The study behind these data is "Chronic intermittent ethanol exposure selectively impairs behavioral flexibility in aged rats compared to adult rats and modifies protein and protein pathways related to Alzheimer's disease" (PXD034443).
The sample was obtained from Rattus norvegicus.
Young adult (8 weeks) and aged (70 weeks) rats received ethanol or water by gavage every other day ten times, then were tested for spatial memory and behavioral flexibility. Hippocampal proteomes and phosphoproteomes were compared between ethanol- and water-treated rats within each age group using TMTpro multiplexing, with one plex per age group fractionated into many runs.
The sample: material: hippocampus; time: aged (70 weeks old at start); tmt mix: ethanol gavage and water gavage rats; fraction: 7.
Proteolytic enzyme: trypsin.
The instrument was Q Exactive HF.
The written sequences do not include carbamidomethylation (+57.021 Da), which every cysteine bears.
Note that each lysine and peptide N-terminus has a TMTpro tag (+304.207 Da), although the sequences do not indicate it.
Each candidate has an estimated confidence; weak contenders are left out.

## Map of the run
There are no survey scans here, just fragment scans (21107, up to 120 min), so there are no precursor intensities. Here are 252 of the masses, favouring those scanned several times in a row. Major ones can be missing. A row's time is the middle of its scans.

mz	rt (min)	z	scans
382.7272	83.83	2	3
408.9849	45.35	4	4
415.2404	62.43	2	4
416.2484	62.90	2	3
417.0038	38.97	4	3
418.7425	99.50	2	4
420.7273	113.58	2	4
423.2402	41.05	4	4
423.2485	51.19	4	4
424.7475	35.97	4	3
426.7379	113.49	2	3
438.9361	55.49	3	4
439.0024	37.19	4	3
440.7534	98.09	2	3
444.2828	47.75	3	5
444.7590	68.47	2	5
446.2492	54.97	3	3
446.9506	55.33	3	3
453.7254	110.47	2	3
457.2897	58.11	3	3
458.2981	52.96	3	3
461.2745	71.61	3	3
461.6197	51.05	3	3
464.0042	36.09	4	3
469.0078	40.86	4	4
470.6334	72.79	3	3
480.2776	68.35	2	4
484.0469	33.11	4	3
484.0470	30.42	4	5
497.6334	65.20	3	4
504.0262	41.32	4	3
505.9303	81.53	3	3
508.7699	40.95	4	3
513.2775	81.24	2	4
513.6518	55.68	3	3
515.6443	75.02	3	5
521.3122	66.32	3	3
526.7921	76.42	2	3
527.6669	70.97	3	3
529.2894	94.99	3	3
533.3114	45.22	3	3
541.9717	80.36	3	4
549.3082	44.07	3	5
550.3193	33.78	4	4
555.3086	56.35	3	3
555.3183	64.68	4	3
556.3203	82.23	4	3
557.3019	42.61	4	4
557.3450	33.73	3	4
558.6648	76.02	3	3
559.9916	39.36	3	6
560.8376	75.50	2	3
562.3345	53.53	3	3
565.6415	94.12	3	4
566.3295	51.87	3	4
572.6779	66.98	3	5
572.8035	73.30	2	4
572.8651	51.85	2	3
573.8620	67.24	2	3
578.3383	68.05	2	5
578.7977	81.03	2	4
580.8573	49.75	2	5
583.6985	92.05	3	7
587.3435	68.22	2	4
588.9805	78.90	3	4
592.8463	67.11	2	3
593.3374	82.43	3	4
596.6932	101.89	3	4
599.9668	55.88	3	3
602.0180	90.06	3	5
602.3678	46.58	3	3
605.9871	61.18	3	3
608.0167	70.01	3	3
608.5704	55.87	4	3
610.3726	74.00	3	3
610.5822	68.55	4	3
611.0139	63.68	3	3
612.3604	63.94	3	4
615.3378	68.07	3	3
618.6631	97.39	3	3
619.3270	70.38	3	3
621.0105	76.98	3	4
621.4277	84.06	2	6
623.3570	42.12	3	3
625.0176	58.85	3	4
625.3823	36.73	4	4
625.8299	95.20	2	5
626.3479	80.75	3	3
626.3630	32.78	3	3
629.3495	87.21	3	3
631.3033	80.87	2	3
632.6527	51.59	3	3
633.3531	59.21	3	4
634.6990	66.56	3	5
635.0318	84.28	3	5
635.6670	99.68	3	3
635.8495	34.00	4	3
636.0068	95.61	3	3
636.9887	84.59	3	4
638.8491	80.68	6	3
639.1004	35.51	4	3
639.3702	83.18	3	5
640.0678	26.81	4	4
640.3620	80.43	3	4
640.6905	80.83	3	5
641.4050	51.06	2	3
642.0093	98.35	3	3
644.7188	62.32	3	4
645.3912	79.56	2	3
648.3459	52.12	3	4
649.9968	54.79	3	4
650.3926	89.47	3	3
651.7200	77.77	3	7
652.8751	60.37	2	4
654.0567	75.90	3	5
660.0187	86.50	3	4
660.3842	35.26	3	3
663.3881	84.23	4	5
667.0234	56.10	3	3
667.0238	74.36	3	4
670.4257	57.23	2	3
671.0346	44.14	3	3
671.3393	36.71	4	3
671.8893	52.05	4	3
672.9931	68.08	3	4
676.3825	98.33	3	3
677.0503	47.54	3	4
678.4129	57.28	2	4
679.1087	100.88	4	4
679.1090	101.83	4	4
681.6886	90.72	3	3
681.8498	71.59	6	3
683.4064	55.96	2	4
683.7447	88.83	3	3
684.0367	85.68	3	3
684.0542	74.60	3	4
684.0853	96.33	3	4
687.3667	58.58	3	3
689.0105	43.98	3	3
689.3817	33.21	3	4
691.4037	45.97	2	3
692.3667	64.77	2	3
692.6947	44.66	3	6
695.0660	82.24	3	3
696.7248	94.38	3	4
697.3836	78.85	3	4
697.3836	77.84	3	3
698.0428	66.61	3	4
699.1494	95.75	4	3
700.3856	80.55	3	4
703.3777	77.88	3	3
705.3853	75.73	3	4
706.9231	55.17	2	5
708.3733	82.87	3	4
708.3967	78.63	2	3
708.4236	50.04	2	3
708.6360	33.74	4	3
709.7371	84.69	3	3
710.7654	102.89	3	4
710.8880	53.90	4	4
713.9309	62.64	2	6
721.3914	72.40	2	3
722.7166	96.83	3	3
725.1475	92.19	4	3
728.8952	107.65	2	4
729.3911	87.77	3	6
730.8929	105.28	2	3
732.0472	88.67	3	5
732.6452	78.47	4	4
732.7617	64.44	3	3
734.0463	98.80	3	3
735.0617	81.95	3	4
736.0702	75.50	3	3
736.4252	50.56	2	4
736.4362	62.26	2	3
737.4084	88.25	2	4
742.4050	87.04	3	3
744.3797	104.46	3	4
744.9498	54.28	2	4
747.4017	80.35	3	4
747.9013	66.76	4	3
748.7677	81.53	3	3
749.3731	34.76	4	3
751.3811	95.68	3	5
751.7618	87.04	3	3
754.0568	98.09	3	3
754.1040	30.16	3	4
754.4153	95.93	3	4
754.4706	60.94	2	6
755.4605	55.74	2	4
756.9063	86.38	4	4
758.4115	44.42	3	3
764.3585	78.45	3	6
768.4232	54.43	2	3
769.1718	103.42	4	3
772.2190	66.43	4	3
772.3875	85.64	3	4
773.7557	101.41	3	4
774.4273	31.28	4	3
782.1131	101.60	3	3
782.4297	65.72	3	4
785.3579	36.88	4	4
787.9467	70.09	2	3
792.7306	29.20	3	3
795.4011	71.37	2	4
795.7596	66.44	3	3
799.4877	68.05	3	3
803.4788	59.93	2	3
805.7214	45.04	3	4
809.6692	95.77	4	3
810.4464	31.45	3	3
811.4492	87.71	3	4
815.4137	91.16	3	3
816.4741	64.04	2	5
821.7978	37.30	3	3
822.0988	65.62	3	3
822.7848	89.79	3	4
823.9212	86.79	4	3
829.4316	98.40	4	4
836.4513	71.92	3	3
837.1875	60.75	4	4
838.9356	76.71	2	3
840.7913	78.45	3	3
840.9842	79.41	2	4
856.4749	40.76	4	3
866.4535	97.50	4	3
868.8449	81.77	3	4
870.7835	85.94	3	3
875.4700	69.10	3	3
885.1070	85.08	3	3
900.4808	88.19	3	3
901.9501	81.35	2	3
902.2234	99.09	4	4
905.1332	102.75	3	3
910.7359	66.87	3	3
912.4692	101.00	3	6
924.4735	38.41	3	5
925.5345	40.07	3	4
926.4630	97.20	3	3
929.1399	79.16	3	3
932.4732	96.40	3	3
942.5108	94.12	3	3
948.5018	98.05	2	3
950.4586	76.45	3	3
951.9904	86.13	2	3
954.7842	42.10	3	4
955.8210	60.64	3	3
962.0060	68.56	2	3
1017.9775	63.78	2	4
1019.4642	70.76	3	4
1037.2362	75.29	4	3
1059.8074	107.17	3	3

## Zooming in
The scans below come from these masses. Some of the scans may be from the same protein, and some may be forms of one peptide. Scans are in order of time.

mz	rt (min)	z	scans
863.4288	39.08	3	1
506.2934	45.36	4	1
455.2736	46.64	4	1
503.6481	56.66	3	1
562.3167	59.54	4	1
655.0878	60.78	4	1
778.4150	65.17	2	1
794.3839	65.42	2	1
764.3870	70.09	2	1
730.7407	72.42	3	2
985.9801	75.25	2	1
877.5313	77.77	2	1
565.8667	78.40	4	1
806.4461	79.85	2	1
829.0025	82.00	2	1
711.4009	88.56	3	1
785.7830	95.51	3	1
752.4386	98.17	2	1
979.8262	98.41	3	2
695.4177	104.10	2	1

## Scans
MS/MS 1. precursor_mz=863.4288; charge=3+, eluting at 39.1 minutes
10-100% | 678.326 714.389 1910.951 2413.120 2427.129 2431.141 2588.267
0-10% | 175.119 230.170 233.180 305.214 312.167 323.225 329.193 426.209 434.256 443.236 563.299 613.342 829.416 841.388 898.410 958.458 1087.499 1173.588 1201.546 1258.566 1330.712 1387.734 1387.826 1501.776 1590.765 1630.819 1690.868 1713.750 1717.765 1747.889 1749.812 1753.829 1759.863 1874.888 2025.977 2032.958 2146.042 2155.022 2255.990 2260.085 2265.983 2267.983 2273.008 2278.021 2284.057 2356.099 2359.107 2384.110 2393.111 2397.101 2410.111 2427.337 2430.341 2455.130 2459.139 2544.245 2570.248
Proposed sequence: EEDYGKGNEEDTGLNPGR (confident)
Protein: Receptor-type tyrosine-protein phosphatase zeta (Ptprz1, Q62656) (or a close relative)
Interpreted peaks:
ion	m/z
y1	175.12
whole tag	305.21
y3-NH3	312.17
y3	329.19
y4-NH3	426.21
b1	434.26
y4	443.24
b2	563.30
y6	613.34
b3	678.33
y7	714.39
y8	829.42
b4	841.39
b5	898.41
y9	958.46
y10	1087.50
y11	1201.55
y12	1258.57
b6	1330.71
b7	1387.73
b8	1501.78
b9	1630.82
y13	1690.87
y14	1747.89
b10	1759.86
b11	1874.89
y15	1910.95
y16	2025.98
b13	2032.96
b14	2146.04
y17	2155.02
b15	2260.09
prec	2588.27

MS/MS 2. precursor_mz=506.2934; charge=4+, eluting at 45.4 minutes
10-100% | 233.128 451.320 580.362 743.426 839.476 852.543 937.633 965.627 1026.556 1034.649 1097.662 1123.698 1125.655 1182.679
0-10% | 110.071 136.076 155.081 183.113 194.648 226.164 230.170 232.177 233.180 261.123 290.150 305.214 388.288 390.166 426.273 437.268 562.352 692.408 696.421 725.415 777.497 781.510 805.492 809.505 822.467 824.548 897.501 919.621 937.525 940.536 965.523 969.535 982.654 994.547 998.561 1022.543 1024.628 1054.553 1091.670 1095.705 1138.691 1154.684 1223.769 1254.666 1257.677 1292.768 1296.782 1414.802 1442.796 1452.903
Proposed sequence: DKLCGPYEK (confident)
Protein: Heat shock protein 105 kDa (Hsph1, Q66HA8)
Interpreted peaks:
ion	m/z
imm(Y)	136.08
int GP	155.08
y1 2+	226.16
int PY-CO	233.13
int PY	261.12
whole tag	305.21
int PYE	390.17
y1	451.32
y2-H2O	562.35
y2	580.36
y3-H2O	725.42
y3	743.43
y4-H2O	822.47
a2	824.55
b2	852.54
y5	897.50
a3	937.63
b3	965.63
a4	1097.66
b4	1125.66
a5	1154.68
b5	1182.68
a7	1414.80
b7	1442.80

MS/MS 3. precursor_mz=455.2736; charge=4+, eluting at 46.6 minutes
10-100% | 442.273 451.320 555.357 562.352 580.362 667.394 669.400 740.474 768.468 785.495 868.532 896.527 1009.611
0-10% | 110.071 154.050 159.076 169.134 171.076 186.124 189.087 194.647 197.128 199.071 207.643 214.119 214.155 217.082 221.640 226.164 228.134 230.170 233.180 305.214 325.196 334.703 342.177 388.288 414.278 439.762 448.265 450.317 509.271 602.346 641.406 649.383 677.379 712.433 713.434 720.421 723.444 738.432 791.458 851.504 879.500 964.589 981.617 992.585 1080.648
Proposed sequence: HLNVQIAASEK (confident)
Protein: Voltage-dependent L-type calcium channel subunit beta-1 (Cacnb1, P54283)
Interpreted peaks:
ion	m/z
imm(H)	110.07
int AS	159.08
int NV-CO	186.12
int SE-CO	189.09
int SE-H2O	199.07
int NV	214.12
int SE	217.08
b1 2+	221.64
y1 2+	226.16
int LN	228.13
whole tag	305.21
y3-H2O 2+	325.20
int NVQ	342.18
a1	414.28
b5-H2O 2+	439.76
b1	442.27
y1	451.32
b2	555.36
y2-H2O	562.35
y2	580.36
a3	641.41
y3-H2O	649.38
y3	667.39
b3	669.40
y4-H2O	720.42
y4	738.43
a4	740.47
b4	768.47
y5-H2O	791.46
a5	868.53
b5-NH3	879.50
b5	896.53
a6	981.62
b6-NH3	992.59
b6	1009.61
b7	1080.65

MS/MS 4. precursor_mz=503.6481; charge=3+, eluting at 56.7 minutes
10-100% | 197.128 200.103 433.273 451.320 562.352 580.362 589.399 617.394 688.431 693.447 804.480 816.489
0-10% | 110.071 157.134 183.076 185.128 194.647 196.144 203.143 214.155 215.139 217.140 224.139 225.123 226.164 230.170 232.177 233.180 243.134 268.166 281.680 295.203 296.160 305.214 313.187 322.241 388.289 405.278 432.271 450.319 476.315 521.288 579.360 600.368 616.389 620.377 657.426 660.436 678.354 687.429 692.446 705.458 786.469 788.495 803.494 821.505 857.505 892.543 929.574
Proposed sequence: QALAQLEK (confident)
Protein: Voltage-dependent L-type calcium channel subunit beta-1 (Cacnb1, P54283)
Interpreted peaks:
ion	m/z
int AL-CO	157.13
int AL	185.13
int AQ	200.10
int LE-CO	215.14
int LE-H2O	225.12
y1 2+	226.16
int LE	243.13
y2-H2O 2+	281.68
whole tag	305.21
int LAQ	313.19
a1	405.28
b1	433.27
y1	451.32
a2	476.32
y2-H2O	562.35
y2	580.36
a3	589.40
b3-NH3	600.37
b3	617.39
a4	660.44
b4	688.43
y3	693.45
a5	788.50
y4-H2O	803.49
y4-NH3	804.48
b5	816.49
y4	821.51
y5	892.54
b6	929.57

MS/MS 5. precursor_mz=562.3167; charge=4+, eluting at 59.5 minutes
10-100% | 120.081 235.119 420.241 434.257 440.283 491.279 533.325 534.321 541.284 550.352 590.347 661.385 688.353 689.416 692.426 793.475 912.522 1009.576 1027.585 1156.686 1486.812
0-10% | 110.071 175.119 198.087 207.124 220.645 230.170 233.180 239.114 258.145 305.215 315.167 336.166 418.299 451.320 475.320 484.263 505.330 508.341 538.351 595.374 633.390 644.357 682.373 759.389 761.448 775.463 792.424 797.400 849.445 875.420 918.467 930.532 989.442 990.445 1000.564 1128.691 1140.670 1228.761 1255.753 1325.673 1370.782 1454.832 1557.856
Proposed sequence: DIQMGSAVLPHTPGSK (confident)
Protein: Receptor-type tyrosine-protein phosphatase zeta (Ptprz1, Q62656)
Interpreted peaks:
ion	m/z
imm(H)	110.07
int SAV	258.15
whole tag	305.22
int GSAV	315.17
int PHT	336.17
b1	420.24
y1	451.32
a2	505.33
b2	533.33
y2	538.35
y3	595.37
a3	633.39
b3-NH3	644.36
b3	661.39
y4	692.43
y5-H2O	775.46
b4	792.42
y5	793.48
b5	849.45
y6-H2O	912.52
b6-H2O	918.47
y6	930.53
y7-H2O	1009.58
y7	1027.59
y8	1140.67
y12	1454.83

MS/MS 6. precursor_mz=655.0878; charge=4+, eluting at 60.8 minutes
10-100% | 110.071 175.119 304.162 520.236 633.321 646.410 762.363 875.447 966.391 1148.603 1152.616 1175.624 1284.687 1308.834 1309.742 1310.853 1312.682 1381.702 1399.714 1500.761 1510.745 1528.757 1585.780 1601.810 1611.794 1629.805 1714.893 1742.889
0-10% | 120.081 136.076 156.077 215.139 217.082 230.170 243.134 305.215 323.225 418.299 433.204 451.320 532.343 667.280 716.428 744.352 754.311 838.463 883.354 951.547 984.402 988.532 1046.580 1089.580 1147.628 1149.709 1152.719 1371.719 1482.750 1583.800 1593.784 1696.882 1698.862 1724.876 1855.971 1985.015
Proposed sequence: LIDERDEHSETIIELSEER (confident)
Protein: Coiled coil domain containing 88A (Ccdc88a, A0ABK0LW68)
Interpreted peaks:
ion	m/z
imm(H)	110.07
y1	175.12
int TI	215.14
int SE	217.08
int IE	243.13
y2	304.16
whole tag	305.22
b1	418.30
y3	433.20
y4	520.24
y5	633.32
b3	646.41
y6-H2O	744.35
y6	762.36
y7	875.45
y8	988.53
b6	1046.58
y9	1089.58
a7	1147.63
b7	1175.62
a8	1284.69
b8	1312.68
a9	1371.72
b9-H2O	1381.70
b9	1399.71
a10	1500.76
b10-H2O	1510.75
b10	1528.76
a11	1601.81
b11-H2O	1611.79
b11	1629.81
a12	1714.89
b12-H2O	1724.88
b12	1742.89
b13	1855.97
b14	1985.02

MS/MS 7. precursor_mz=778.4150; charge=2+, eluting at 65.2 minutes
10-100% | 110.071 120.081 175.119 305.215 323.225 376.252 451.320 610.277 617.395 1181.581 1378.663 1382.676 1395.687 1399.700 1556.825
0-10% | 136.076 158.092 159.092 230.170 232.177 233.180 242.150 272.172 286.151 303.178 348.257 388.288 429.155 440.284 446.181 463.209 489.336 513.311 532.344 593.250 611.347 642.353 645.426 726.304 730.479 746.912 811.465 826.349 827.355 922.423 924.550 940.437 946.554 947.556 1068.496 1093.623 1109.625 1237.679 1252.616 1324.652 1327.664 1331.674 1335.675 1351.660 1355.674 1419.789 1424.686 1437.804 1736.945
Proposed sequence: ALQITDFCQR (confident)
Protein: Vacuolar protein sorting 13 homolog D (Vps13d, A0A8I6GHP9)
Interpreted peaks:
ion	m/z
imm(F)	120.08
y1-NH3	158.09
y1	175.12
y2-NH3	286.15
y2	303.18
whole tag	305.22
a1	348.26
b1	376.25
y3-NH3	446.18
y3	463.21
b2	489.34
y4-NH3	593.25
y4	610.28
b3	617.40
b4	730.48
y6	826.35
y6 isotope	827.36
b6	946.55
b7	1093.62

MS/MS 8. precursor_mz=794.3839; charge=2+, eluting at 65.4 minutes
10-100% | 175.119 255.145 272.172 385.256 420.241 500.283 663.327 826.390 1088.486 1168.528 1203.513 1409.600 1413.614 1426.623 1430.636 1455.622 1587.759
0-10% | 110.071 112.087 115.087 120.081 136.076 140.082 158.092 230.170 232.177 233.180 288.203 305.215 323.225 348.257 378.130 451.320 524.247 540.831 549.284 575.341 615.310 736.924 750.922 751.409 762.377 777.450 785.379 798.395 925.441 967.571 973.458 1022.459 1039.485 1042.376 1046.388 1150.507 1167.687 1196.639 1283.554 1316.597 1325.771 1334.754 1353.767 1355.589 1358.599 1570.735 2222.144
Proposed sequence: N(deam)ENYFDDIPR (confident)
Protein: Ankyrin repeat and sterile alpha motif domain-containing protein 1B (Anks1b, P0C6S7)
Interpreted peaks:
ion	m/z
imm(R-NH3)	112.09
imm(F)	120.08
imm(Y)	136.08
y1-NH3	158.09
y1	175.12
y2-NH3	255.15
y2	272.17
whole tag	305.22
int FDD	378.13
y3	385.26
b1	420.24
y4	500.28
b2	549.28
y5	615.31
b3	663.33
y6	762.38
prec-H2O 2+	785.38
a4	798.40
b4	826.39
y7	925.44
b5	973.46
y8-NH3	1022.46
y8	1039.49
b6	1088.49
y9-H2O	1150.51
y9	1168.53
b7	1203.51
b8	1316.60
prec	1587.76

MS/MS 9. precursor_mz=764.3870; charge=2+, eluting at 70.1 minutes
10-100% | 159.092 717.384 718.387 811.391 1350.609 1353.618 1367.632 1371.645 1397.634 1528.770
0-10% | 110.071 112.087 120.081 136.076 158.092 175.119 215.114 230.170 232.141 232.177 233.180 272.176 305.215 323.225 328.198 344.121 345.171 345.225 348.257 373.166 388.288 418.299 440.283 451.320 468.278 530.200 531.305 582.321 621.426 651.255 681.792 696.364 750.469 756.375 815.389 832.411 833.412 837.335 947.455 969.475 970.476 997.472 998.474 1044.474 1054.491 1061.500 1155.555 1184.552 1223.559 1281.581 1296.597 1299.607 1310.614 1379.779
Proposed sequence: YNNDWWIGR (confident)
Protein: Voltage-dependent L-type calcium channel subunit beta-1 (Cacnb1, P54283) (or a close relative)
Interpreted peaks:
ion	m/z
imm(R-NH3)	112.09
imm(Y)	136.08
y1-NH3	158.09
imm(W)	159.09
y1	175.12
y2-NH3	215.11
y2	232.14
whole tag	305.22
y3-NH3	328.20
int NND	344.12
y3	345.23
a1	440.28
b1	468.28
int NNDW	530.20
y4	531.31
b2	582.32
b3	696.36
y5	717.38
b4	811.39
y6-NH3	815.39
y6	832.41
a5	969.48
a5 isotope	970.48
b5	997.47

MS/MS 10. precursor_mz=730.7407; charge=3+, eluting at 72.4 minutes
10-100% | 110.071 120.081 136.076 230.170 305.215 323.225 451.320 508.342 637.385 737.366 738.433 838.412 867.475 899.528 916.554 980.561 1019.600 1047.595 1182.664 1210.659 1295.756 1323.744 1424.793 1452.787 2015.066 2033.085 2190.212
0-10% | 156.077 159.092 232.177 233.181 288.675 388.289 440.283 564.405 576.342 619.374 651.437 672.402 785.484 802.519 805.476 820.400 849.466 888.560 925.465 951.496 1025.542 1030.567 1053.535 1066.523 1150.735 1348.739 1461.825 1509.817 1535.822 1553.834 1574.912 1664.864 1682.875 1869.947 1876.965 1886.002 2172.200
Proposed sequence: RDLLNMYIETEGK (confident)
Protein: Heat shock protein 105 kDa (Hsph1, Q66HA8)
Interpreted peaks:
ion	m/z
imm(Y)	136.08
b2 2+	288.68
whole tag	305.22
y1	451.32
y2	508.34
b2	576.34
y3-H2O	619.37
y3	637.39
b3-NH3	672.40
y4	738.43
b4-NH3	785.48
b4	802.52
y5-H2O	849.47
y5	867.48
a5	888.56
b5-NH3	899.53
b5	916.55
y6	980.56
a6	1019.60
b6-NH3	1030.57
b6	1047.60
a7	1182.66
b7	1210.66
a8	1295.76
b8	1323.74
a9	1424.79
b9	1452.79
b10-H2O	1535.82
b10	1553.83
b11-H2O	1664.86
b11	1682.88
prec	2190.21

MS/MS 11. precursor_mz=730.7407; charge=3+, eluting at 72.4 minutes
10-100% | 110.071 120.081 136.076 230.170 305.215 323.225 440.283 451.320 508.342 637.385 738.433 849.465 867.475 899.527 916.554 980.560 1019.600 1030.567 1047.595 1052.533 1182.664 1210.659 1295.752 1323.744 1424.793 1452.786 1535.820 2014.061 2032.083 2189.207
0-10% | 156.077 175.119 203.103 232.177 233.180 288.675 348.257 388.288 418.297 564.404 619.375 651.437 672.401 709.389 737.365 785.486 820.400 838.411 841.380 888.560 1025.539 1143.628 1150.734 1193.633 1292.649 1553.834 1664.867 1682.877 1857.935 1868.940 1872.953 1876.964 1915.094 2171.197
The same precursor as scan 10 and at about the same time. Shared peaks include scan 10's b10, b11, y1, y2, y3, y4, y5 and y6.
Proposed sequence: RDLLNMYIETEGK (confident)
Protein: Heat shock protein 105 kDa (Hsph1, Q66HA8)
Interpreted peaks:
ion	m/z
imm(Y)	136.08
b2 2+	288.68
whole tag	305.22
y1	451.32
y2	508.34
y3-H2O	619.38
y3	637.39
b3-NH3	672.40
y4	738.43
b4-NH3	785.49
y5-H2O	849.47
y5	867.48
a5	888.56
b5-NH3	899.53
b5	916.55
y6	980.56
a6	1019.60
b6-NH3	1030.57
b6	1047.60
y7	1143.63
a7	1182.66
b7-NH3	1193.63
b7	1210.66
a8	1295.75
b8	1323.74
a9	1424.79
b9	1452.79
b10-H2O	1535.82
b10	1553.83
b11-H2O	1664.87
b11	1682.88

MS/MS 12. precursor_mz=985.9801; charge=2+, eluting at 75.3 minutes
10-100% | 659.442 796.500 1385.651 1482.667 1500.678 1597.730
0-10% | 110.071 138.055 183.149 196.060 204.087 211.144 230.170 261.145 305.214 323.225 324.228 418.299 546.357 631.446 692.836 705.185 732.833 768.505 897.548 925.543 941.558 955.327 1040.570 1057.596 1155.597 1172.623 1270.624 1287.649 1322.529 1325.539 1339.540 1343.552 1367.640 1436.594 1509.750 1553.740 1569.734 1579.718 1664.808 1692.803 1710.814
Proposed sequence: LQLHEDDDDDPLIE (confident)
Protein: bis(5'-adenosyl)-triphosphatase (Enpp4, A0ABK0LW61)
Interpreted peaks:
ion	m/z
imm(H)	110.07
int PL-CO	183.15
int PL	211.14
y2	261.15
whole tag	305.21
int PLI	324.23
b1	418.30
b2	546.36
a3	631.45
b3	659.44
a4	768.51
b4	796.50
a5	897.55
b5	925.54
b6	1040.57
b7	1155.60
b8	1270.62
b9-H2O	1367.64
b9	1385.65
b10-H2O	1482.67
b10	1500.68
a11	1569.73
b11-H2O	1579.72
b11	1597.73
b12-H2O	1692.80
b12	1710.81

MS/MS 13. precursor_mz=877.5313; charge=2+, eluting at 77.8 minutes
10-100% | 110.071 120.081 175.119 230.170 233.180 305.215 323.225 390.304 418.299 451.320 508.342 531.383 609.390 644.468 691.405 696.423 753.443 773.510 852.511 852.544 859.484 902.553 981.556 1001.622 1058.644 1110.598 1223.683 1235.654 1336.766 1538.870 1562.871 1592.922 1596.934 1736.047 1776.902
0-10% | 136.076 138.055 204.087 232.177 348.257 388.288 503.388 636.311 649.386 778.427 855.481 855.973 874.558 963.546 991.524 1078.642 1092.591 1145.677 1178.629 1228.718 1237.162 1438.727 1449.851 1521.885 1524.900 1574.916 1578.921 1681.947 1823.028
Proposed sequence: LLLEEVGSTGK (confident)
Protein: Double zinc ribbon and ankyrin repeat-containing protein 1 (Dzank1, D4A039)
Interpreted peaks:
ion	m/z
whole tag	305.22
a1	390.30
b1	418.30
y1	451.32
a2	503.39
y2	508.34
b2	531.38
y3	609.39
b3	644.47
y4	696.42
y5	753.44
b4	773.51
y6	852.51
a5	874.56
b5	902.55
y7-H2O	963.55
y7	981.56
b6	1001.62
b7	1058.64
y8-H2O	1092.59
y8	1110.60
b8	1145.68
y9	1223.68
b9-H2O	1228.72
y10	1336.77

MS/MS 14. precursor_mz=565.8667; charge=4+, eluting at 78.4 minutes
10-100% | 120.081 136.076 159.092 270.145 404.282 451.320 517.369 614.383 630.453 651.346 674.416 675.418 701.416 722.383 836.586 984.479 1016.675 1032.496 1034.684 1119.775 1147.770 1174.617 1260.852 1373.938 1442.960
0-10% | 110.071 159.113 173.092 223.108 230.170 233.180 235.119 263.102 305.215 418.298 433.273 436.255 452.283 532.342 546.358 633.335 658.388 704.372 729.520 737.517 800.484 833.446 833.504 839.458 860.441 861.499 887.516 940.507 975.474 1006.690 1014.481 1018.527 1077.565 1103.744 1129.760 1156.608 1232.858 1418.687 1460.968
Proposed sequence: KVPTIILSVSYK (confident)
Protein: Ankyrin repeat and sterile alpha motif domain-containing protein 1B (Anks1b, P0C6S7)
Interpreted peaks:
ion	m/z
imm(Y)	136.08
whole tag	305.22
y1	451.32
y2	614.38
y3	701.42
b1	737.52
y4	800.48
b2	836.59
y5	887.52
a4	1006.69
b4-H2O	1016.68
b4	1034.68
a5	1119.78
b5-H2O	1129.76
b5	1147.77
a6	1232.86
b6	1260.85
b7	1373.94
b8-H2O	1442.96
b8	1460.97

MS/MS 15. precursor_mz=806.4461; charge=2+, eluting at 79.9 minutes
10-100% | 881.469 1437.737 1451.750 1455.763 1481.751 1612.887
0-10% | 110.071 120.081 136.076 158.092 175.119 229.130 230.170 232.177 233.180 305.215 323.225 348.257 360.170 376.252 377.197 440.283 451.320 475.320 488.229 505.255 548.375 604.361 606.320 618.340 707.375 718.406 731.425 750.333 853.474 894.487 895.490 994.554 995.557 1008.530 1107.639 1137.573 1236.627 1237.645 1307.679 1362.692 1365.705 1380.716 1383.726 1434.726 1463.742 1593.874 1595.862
Proposed sequence: AVENYLIQMAR (confident)
Protein: Programmed cell death protein 5 (rCG_53732, A6JAC4)
Interpreted peaks:
ion	m/z
imm(Y)	136.08
y1-NH3	158.09
y1	175.12
y2-NH3	229.13
whole tag	305.22
a1	348.26
y3-NH3	360.17
b1	376.25
y3	377.20
b2	475.32
y4-NH3	488.23
y4	505.26
b3	604.36
y5	618.34
b4	718.41
y6	731.43
a5	853.47
b5	881.47
y7	894.49
b6	994.55
b6 isotope	995.56
y8	1008.53
b7	1107.64
y9	1137.57

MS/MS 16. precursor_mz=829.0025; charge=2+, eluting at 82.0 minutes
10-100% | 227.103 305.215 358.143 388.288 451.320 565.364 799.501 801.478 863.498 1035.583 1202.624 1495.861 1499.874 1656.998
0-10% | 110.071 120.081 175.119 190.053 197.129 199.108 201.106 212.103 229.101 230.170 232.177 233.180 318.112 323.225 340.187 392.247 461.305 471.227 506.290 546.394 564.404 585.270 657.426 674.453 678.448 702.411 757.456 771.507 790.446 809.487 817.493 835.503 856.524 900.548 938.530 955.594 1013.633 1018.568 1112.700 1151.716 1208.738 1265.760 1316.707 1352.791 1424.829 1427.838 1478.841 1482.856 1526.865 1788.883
Proposed sequence: SGGPVVVLVQLER (fairly confident)
Protein: U5 small nuclear ribonucleoprotein 200 kDa helicase (Snrnp200, F1LNJ2)
Interpreted peaks:
ion	m/z
y1	175.12
whole tag	305.22
b1	392.25
b3	506.29
b5	702.41
y6	757.46
b6	801.48
y7	856.52
b7	900.55
y8	955.59
b8	1013.63
b9	1112.70
y10	1151.72
y11	1208.74
y12	1265.76
prec	1657.00

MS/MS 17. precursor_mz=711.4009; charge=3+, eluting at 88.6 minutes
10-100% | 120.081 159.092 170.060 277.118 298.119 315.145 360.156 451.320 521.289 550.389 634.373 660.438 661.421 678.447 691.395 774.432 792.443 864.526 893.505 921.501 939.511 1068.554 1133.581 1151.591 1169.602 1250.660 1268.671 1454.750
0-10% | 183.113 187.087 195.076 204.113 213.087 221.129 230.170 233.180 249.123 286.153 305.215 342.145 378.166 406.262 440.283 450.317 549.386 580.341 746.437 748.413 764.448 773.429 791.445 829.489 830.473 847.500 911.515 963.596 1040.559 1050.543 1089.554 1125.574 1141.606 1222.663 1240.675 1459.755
Proposed sequence: TDIGTFETVWQVK (confident)
Protein: CB1 cannabinoid receptor-interacting protein 1 (Cnrip1, Q5M7A7)
Interpreted peaks:
ion	m/z
imm(F)	120.08
imm(W)	159.09
int TF-CO	221.13
int TF	249.12
int FE	277.12
int VW	286.15
whole tag	305.22
int WQ	315.15
int TFE-H2O	360.16
int TFE	378.17
b1	406.26
y1	451.32
b2	521.29
y2	550.39
b3	634.37
y3-H2O	660.44
y3-NH3	661.42
y3	678.45
b4	691.40
a5	764.45
b5-H2O	774.43
b5	792.44
y4-NH3	847.50
y4	864.53
a6	911.52
b6-H2O	921.50
b6	939.51
y5	963.60
a7	1040.56
b7-H2O	1050.54
b7	1068.55
a8	1141.61
b8-H2O	1151.59
b8	1169.60
a9	1240.68
b9-H2O	1250.66
b9	1268.67
b10	1454.75

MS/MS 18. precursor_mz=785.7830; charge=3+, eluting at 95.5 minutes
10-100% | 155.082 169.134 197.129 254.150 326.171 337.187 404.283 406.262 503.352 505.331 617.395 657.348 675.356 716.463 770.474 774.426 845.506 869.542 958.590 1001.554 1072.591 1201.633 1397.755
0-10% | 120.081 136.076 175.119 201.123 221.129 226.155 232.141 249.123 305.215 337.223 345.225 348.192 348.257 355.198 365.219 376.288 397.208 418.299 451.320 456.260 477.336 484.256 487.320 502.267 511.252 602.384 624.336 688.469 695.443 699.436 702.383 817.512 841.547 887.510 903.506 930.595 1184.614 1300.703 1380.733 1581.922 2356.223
Proposed sequence: VVNVELPVEANLVW(ox)QLGR (leaning)
Protein: Heat shock protein 105 kDa (Hsph1, Q66HA8), if the peptide is right
Interpreted peaks:
ion	m/z
int PV-CO	169.13
y1	175.12
int PV	197.13
y2	232.14
whole tag	305.22
int PVE	326.17
y3	345.23
a1	376.29
int PVEA	397.21
b1	404.28
y4-NH3	456.26
b2	503.35
int PVEAN	511.25
b3	617.40
int PVEANL	624.34
y5	675.36
a4	688.47
b4-NH3	699.44
b4	716.46
y6	774.43
a5	817.51
b5	845.51
y7	887.51
a6	930.60
b6	958.59
y8	1001.55
y9	1072.59
y10-NH3	1184.61
y10	1201.63
y11	1300.70
y12-NH3	1380.73
y12	1397.76
b12	1581.92

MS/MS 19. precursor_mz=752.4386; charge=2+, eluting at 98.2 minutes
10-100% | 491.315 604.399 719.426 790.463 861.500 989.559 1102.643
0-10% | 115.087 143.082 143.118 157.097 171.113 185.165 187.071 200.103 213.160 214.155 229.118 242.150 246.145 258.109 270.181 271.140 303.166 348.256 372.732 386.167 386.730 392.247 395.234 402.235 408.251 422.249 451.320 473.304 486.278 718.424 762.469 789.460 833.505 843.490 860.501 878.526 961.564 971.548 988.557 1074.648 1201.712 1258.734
Proposed sequence: SVLDAAQIVGLN (confident)
Protein: Heat shock protein 105 kDa (Hsph1, Q66HA8)
Interpreted peaks:
ion	m/z
int AA-CO	115.09
int AA	143.08
int GL-CO	143.12
int VG	157.10
int GL	171.11
int VL-CO	185.17
int DA	187.07
int AQ	200.10
int VL	213.16
int QI-CO	214.16
y2-NH3	229.12
int QI	242.15
y2	246.15
int DAA	258.11
int IVG	270.18
int AAQ	271.14
y3	303.17
int DAAQ	386.17
b1	392.25
y4	402.24
b2-H2O	473.30
b2	491.32
b3	604.40
b4	719.43
a5	762.47
b5	790.46
a6	833.51
b6-H2O	843.49
b6	861.50
a7	961.56
b7-H2O	971.55
b7	989.56
a8	1074.65
b8	1102.64
b9	1201.71
b10	1258.73

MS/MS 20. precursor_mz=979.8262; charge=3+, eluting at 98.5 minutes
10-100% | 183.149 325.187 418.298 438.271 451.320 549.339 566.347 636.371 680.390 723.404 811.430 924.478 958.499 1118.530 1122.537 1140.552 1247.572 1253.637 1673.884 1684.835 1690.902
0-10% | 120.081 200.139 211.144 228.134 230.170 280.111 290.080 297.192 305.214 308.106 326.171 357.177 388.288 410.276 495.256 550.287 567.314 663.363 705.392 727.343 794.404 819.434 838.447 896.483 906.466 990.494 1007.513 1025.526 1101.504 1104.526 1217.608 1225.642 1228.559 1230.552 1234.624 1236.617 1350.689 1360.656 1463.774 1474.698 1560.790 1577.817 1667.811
Proposed sequence: LMSSNSTDLPLNIECFMNDK (confident)
Protein: Heat shock protein 105 kDa (Hsph1, Q66HA8)
Interpreted peaks:
ion	m/z
imm(F)	120.08
int LP-CO	183.15
int LN-CO	200.14
int LP	211.14
int LN	228.13
int CF-CO	280.11
int EC	290.08
whole tag	305.21
int CF	308.11
int PLN	325.19
int DLP	326.17
int NIE	357.18
b1	418.30
int LPLN	438.27
y1	451.32
b2	549.34
y2	566.35
int PLNIE	567.31
b3	636.37
y3-NH3	663.36
y3	680.39
b4-H2O	705.39
b4	723.40
int PLNIEC	727.34
y4	811.43
b5-H2O	819.43
a6	896.48
b6-H2O	906.47
b6	924.48
y5	958.50
b7	1025.53
y6-NH3	1101.50
y6	1118.53
b8-H2O	1122.54
b8	1140.55
a9	1225.64
y7-NH3	1230.55
b9-NH3	1236.62
y7	1247.57
b9	1253.64
b10	1350.69
y8	1360.66
b11	1463.77
y9	1474.70
b12-NH3	1560.79
b12	1577.82
y11-NH3	1667.81
b13-NH3	1673.88
y11	1684.84
b13	1690.90

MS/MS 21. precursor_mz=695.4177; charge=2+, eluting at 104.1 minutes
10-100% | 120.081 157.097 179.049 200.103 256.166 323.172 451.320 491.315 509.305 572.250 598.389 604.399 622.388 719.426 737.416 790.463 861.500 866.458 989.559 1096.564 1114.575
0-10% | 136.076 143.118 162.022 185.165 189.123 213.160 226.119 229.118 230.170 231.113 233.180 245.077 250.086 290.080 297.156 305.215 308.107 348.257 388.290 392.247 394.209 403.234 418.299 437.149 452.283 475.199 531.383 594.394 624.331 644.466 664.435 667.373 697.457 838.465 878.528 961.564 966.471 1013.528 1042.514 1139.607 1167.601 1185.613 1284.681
Against scan 19, this peptide measures about 114.04 Da lighter. Recurring here: scan 19's b1, b2, b3, b4, b5, b6 and b7. Shifted by that mass: that scan's y3 to 189.12 (y2 here).
Proposed sequence: SVLDAAQIVGL (confident)
Protein: Heat shock protein 105 kDa (Hsph1, Q66HA8)
Interpreted peaks:
ion	m/z
y2	189.12
whole tag	305.22
b1	392.25
b2	491.32
b3	604.40
b4	719.43
b5	790.46
b6	861.50
a7	961.56
b7	989.56

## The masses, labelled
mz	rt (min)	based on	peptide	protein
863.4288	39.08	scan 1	EEDYGKGNEEDTGLNPGR	Ptprz1 (or a close relative)
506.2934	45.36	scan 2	DKLCGPYEK	Hsph1
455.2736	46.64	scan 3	HLNVQIAASEK	Cacnb1
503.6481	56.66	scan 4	QALAQLEK	Cacnb1
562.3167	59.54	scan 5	DIQMGSAVLPHTPGSK	Ptprz1
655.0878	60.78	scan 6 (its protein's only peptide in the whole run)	LIDERDEHSETIIELSEER	Ccdc88a (rests on one peptide)
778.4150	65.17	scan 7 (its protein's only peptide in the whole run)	ALQITDFCQR	Vps13d (rests on one peptide)
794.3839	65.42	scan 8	N(deam)ENYFDDIPR	Anks1b
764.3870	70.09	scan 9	YNNDWWIGR	Cacnb1 (or a close relative)
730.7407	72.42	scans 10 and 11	RDLLNMYIETEGK	Hsph1
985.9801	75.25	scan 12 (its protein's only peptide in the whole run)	LQLHEDDDDDPLIE	Enpp4 (rests on one peptide)
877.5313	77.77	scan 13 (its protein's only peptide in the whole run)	LLLEEVGSTGK	Dzank1 (rests on one peptide)
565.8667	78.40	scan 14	KVPTIILSVSYK	Anks1b
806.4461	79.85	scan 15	AVENYLIQMAR	Programmed cell death protein 5 (A6JAC4)
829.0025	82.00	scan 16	SGGPVVVLVQLER	Snrnp200
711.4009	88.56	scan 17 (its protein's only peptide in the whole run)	TDIGTFETVWQVK	Cnrip1 (rests on one peptide)
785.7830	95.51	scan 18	VVNVELPVEANLVW(ox)QLGR (uncertain)	Hsph1, if the peptide is right
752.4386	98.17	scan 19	SVLDAAQIVGLN	Hsph1
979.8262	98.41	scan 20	LMSSNSTDLPLNIECFMNDK	Hsph1
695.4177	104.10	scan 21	SVLDAAQIVGL	Hsph1

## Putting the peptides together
- Scans 1 and 5: 2 peptides of Receptor-type tyrosine-protein phosphatase zeta (Ptprz1, Q62656). These scans cover residues 430-447 and 1524-1539 of its 2316 residues. 1 of the peptides could also come from a close relative.
- Scans 2, 10, 11, 19, 20 and 21: 5 peptides of Heat shock protein 105 kDa (Hsph1, Q66HA8). These scans cover residues 155-166, 276-295, 609-621 and 648-656 of its 858 residues. Scan 18 may belong here too.
- Scans 3, 4 and 9: 3 peptides of Voltage-dependent L-type calcium channel subunit beta-1 (Cacnb1, P54283). These scans cover residues 88-95, 140-148 and 366-376 of its 597 residues. 1 of the peptides could also come from a close relative.
- Scans 8 and 14: 2 peptides of Ankyrin repeat and sterile alpha motif domain-containing protein 1B (Anks1b, P0C6S7). These scans cover residues 1004-1013 and 1101-1112 of its 1260 residues.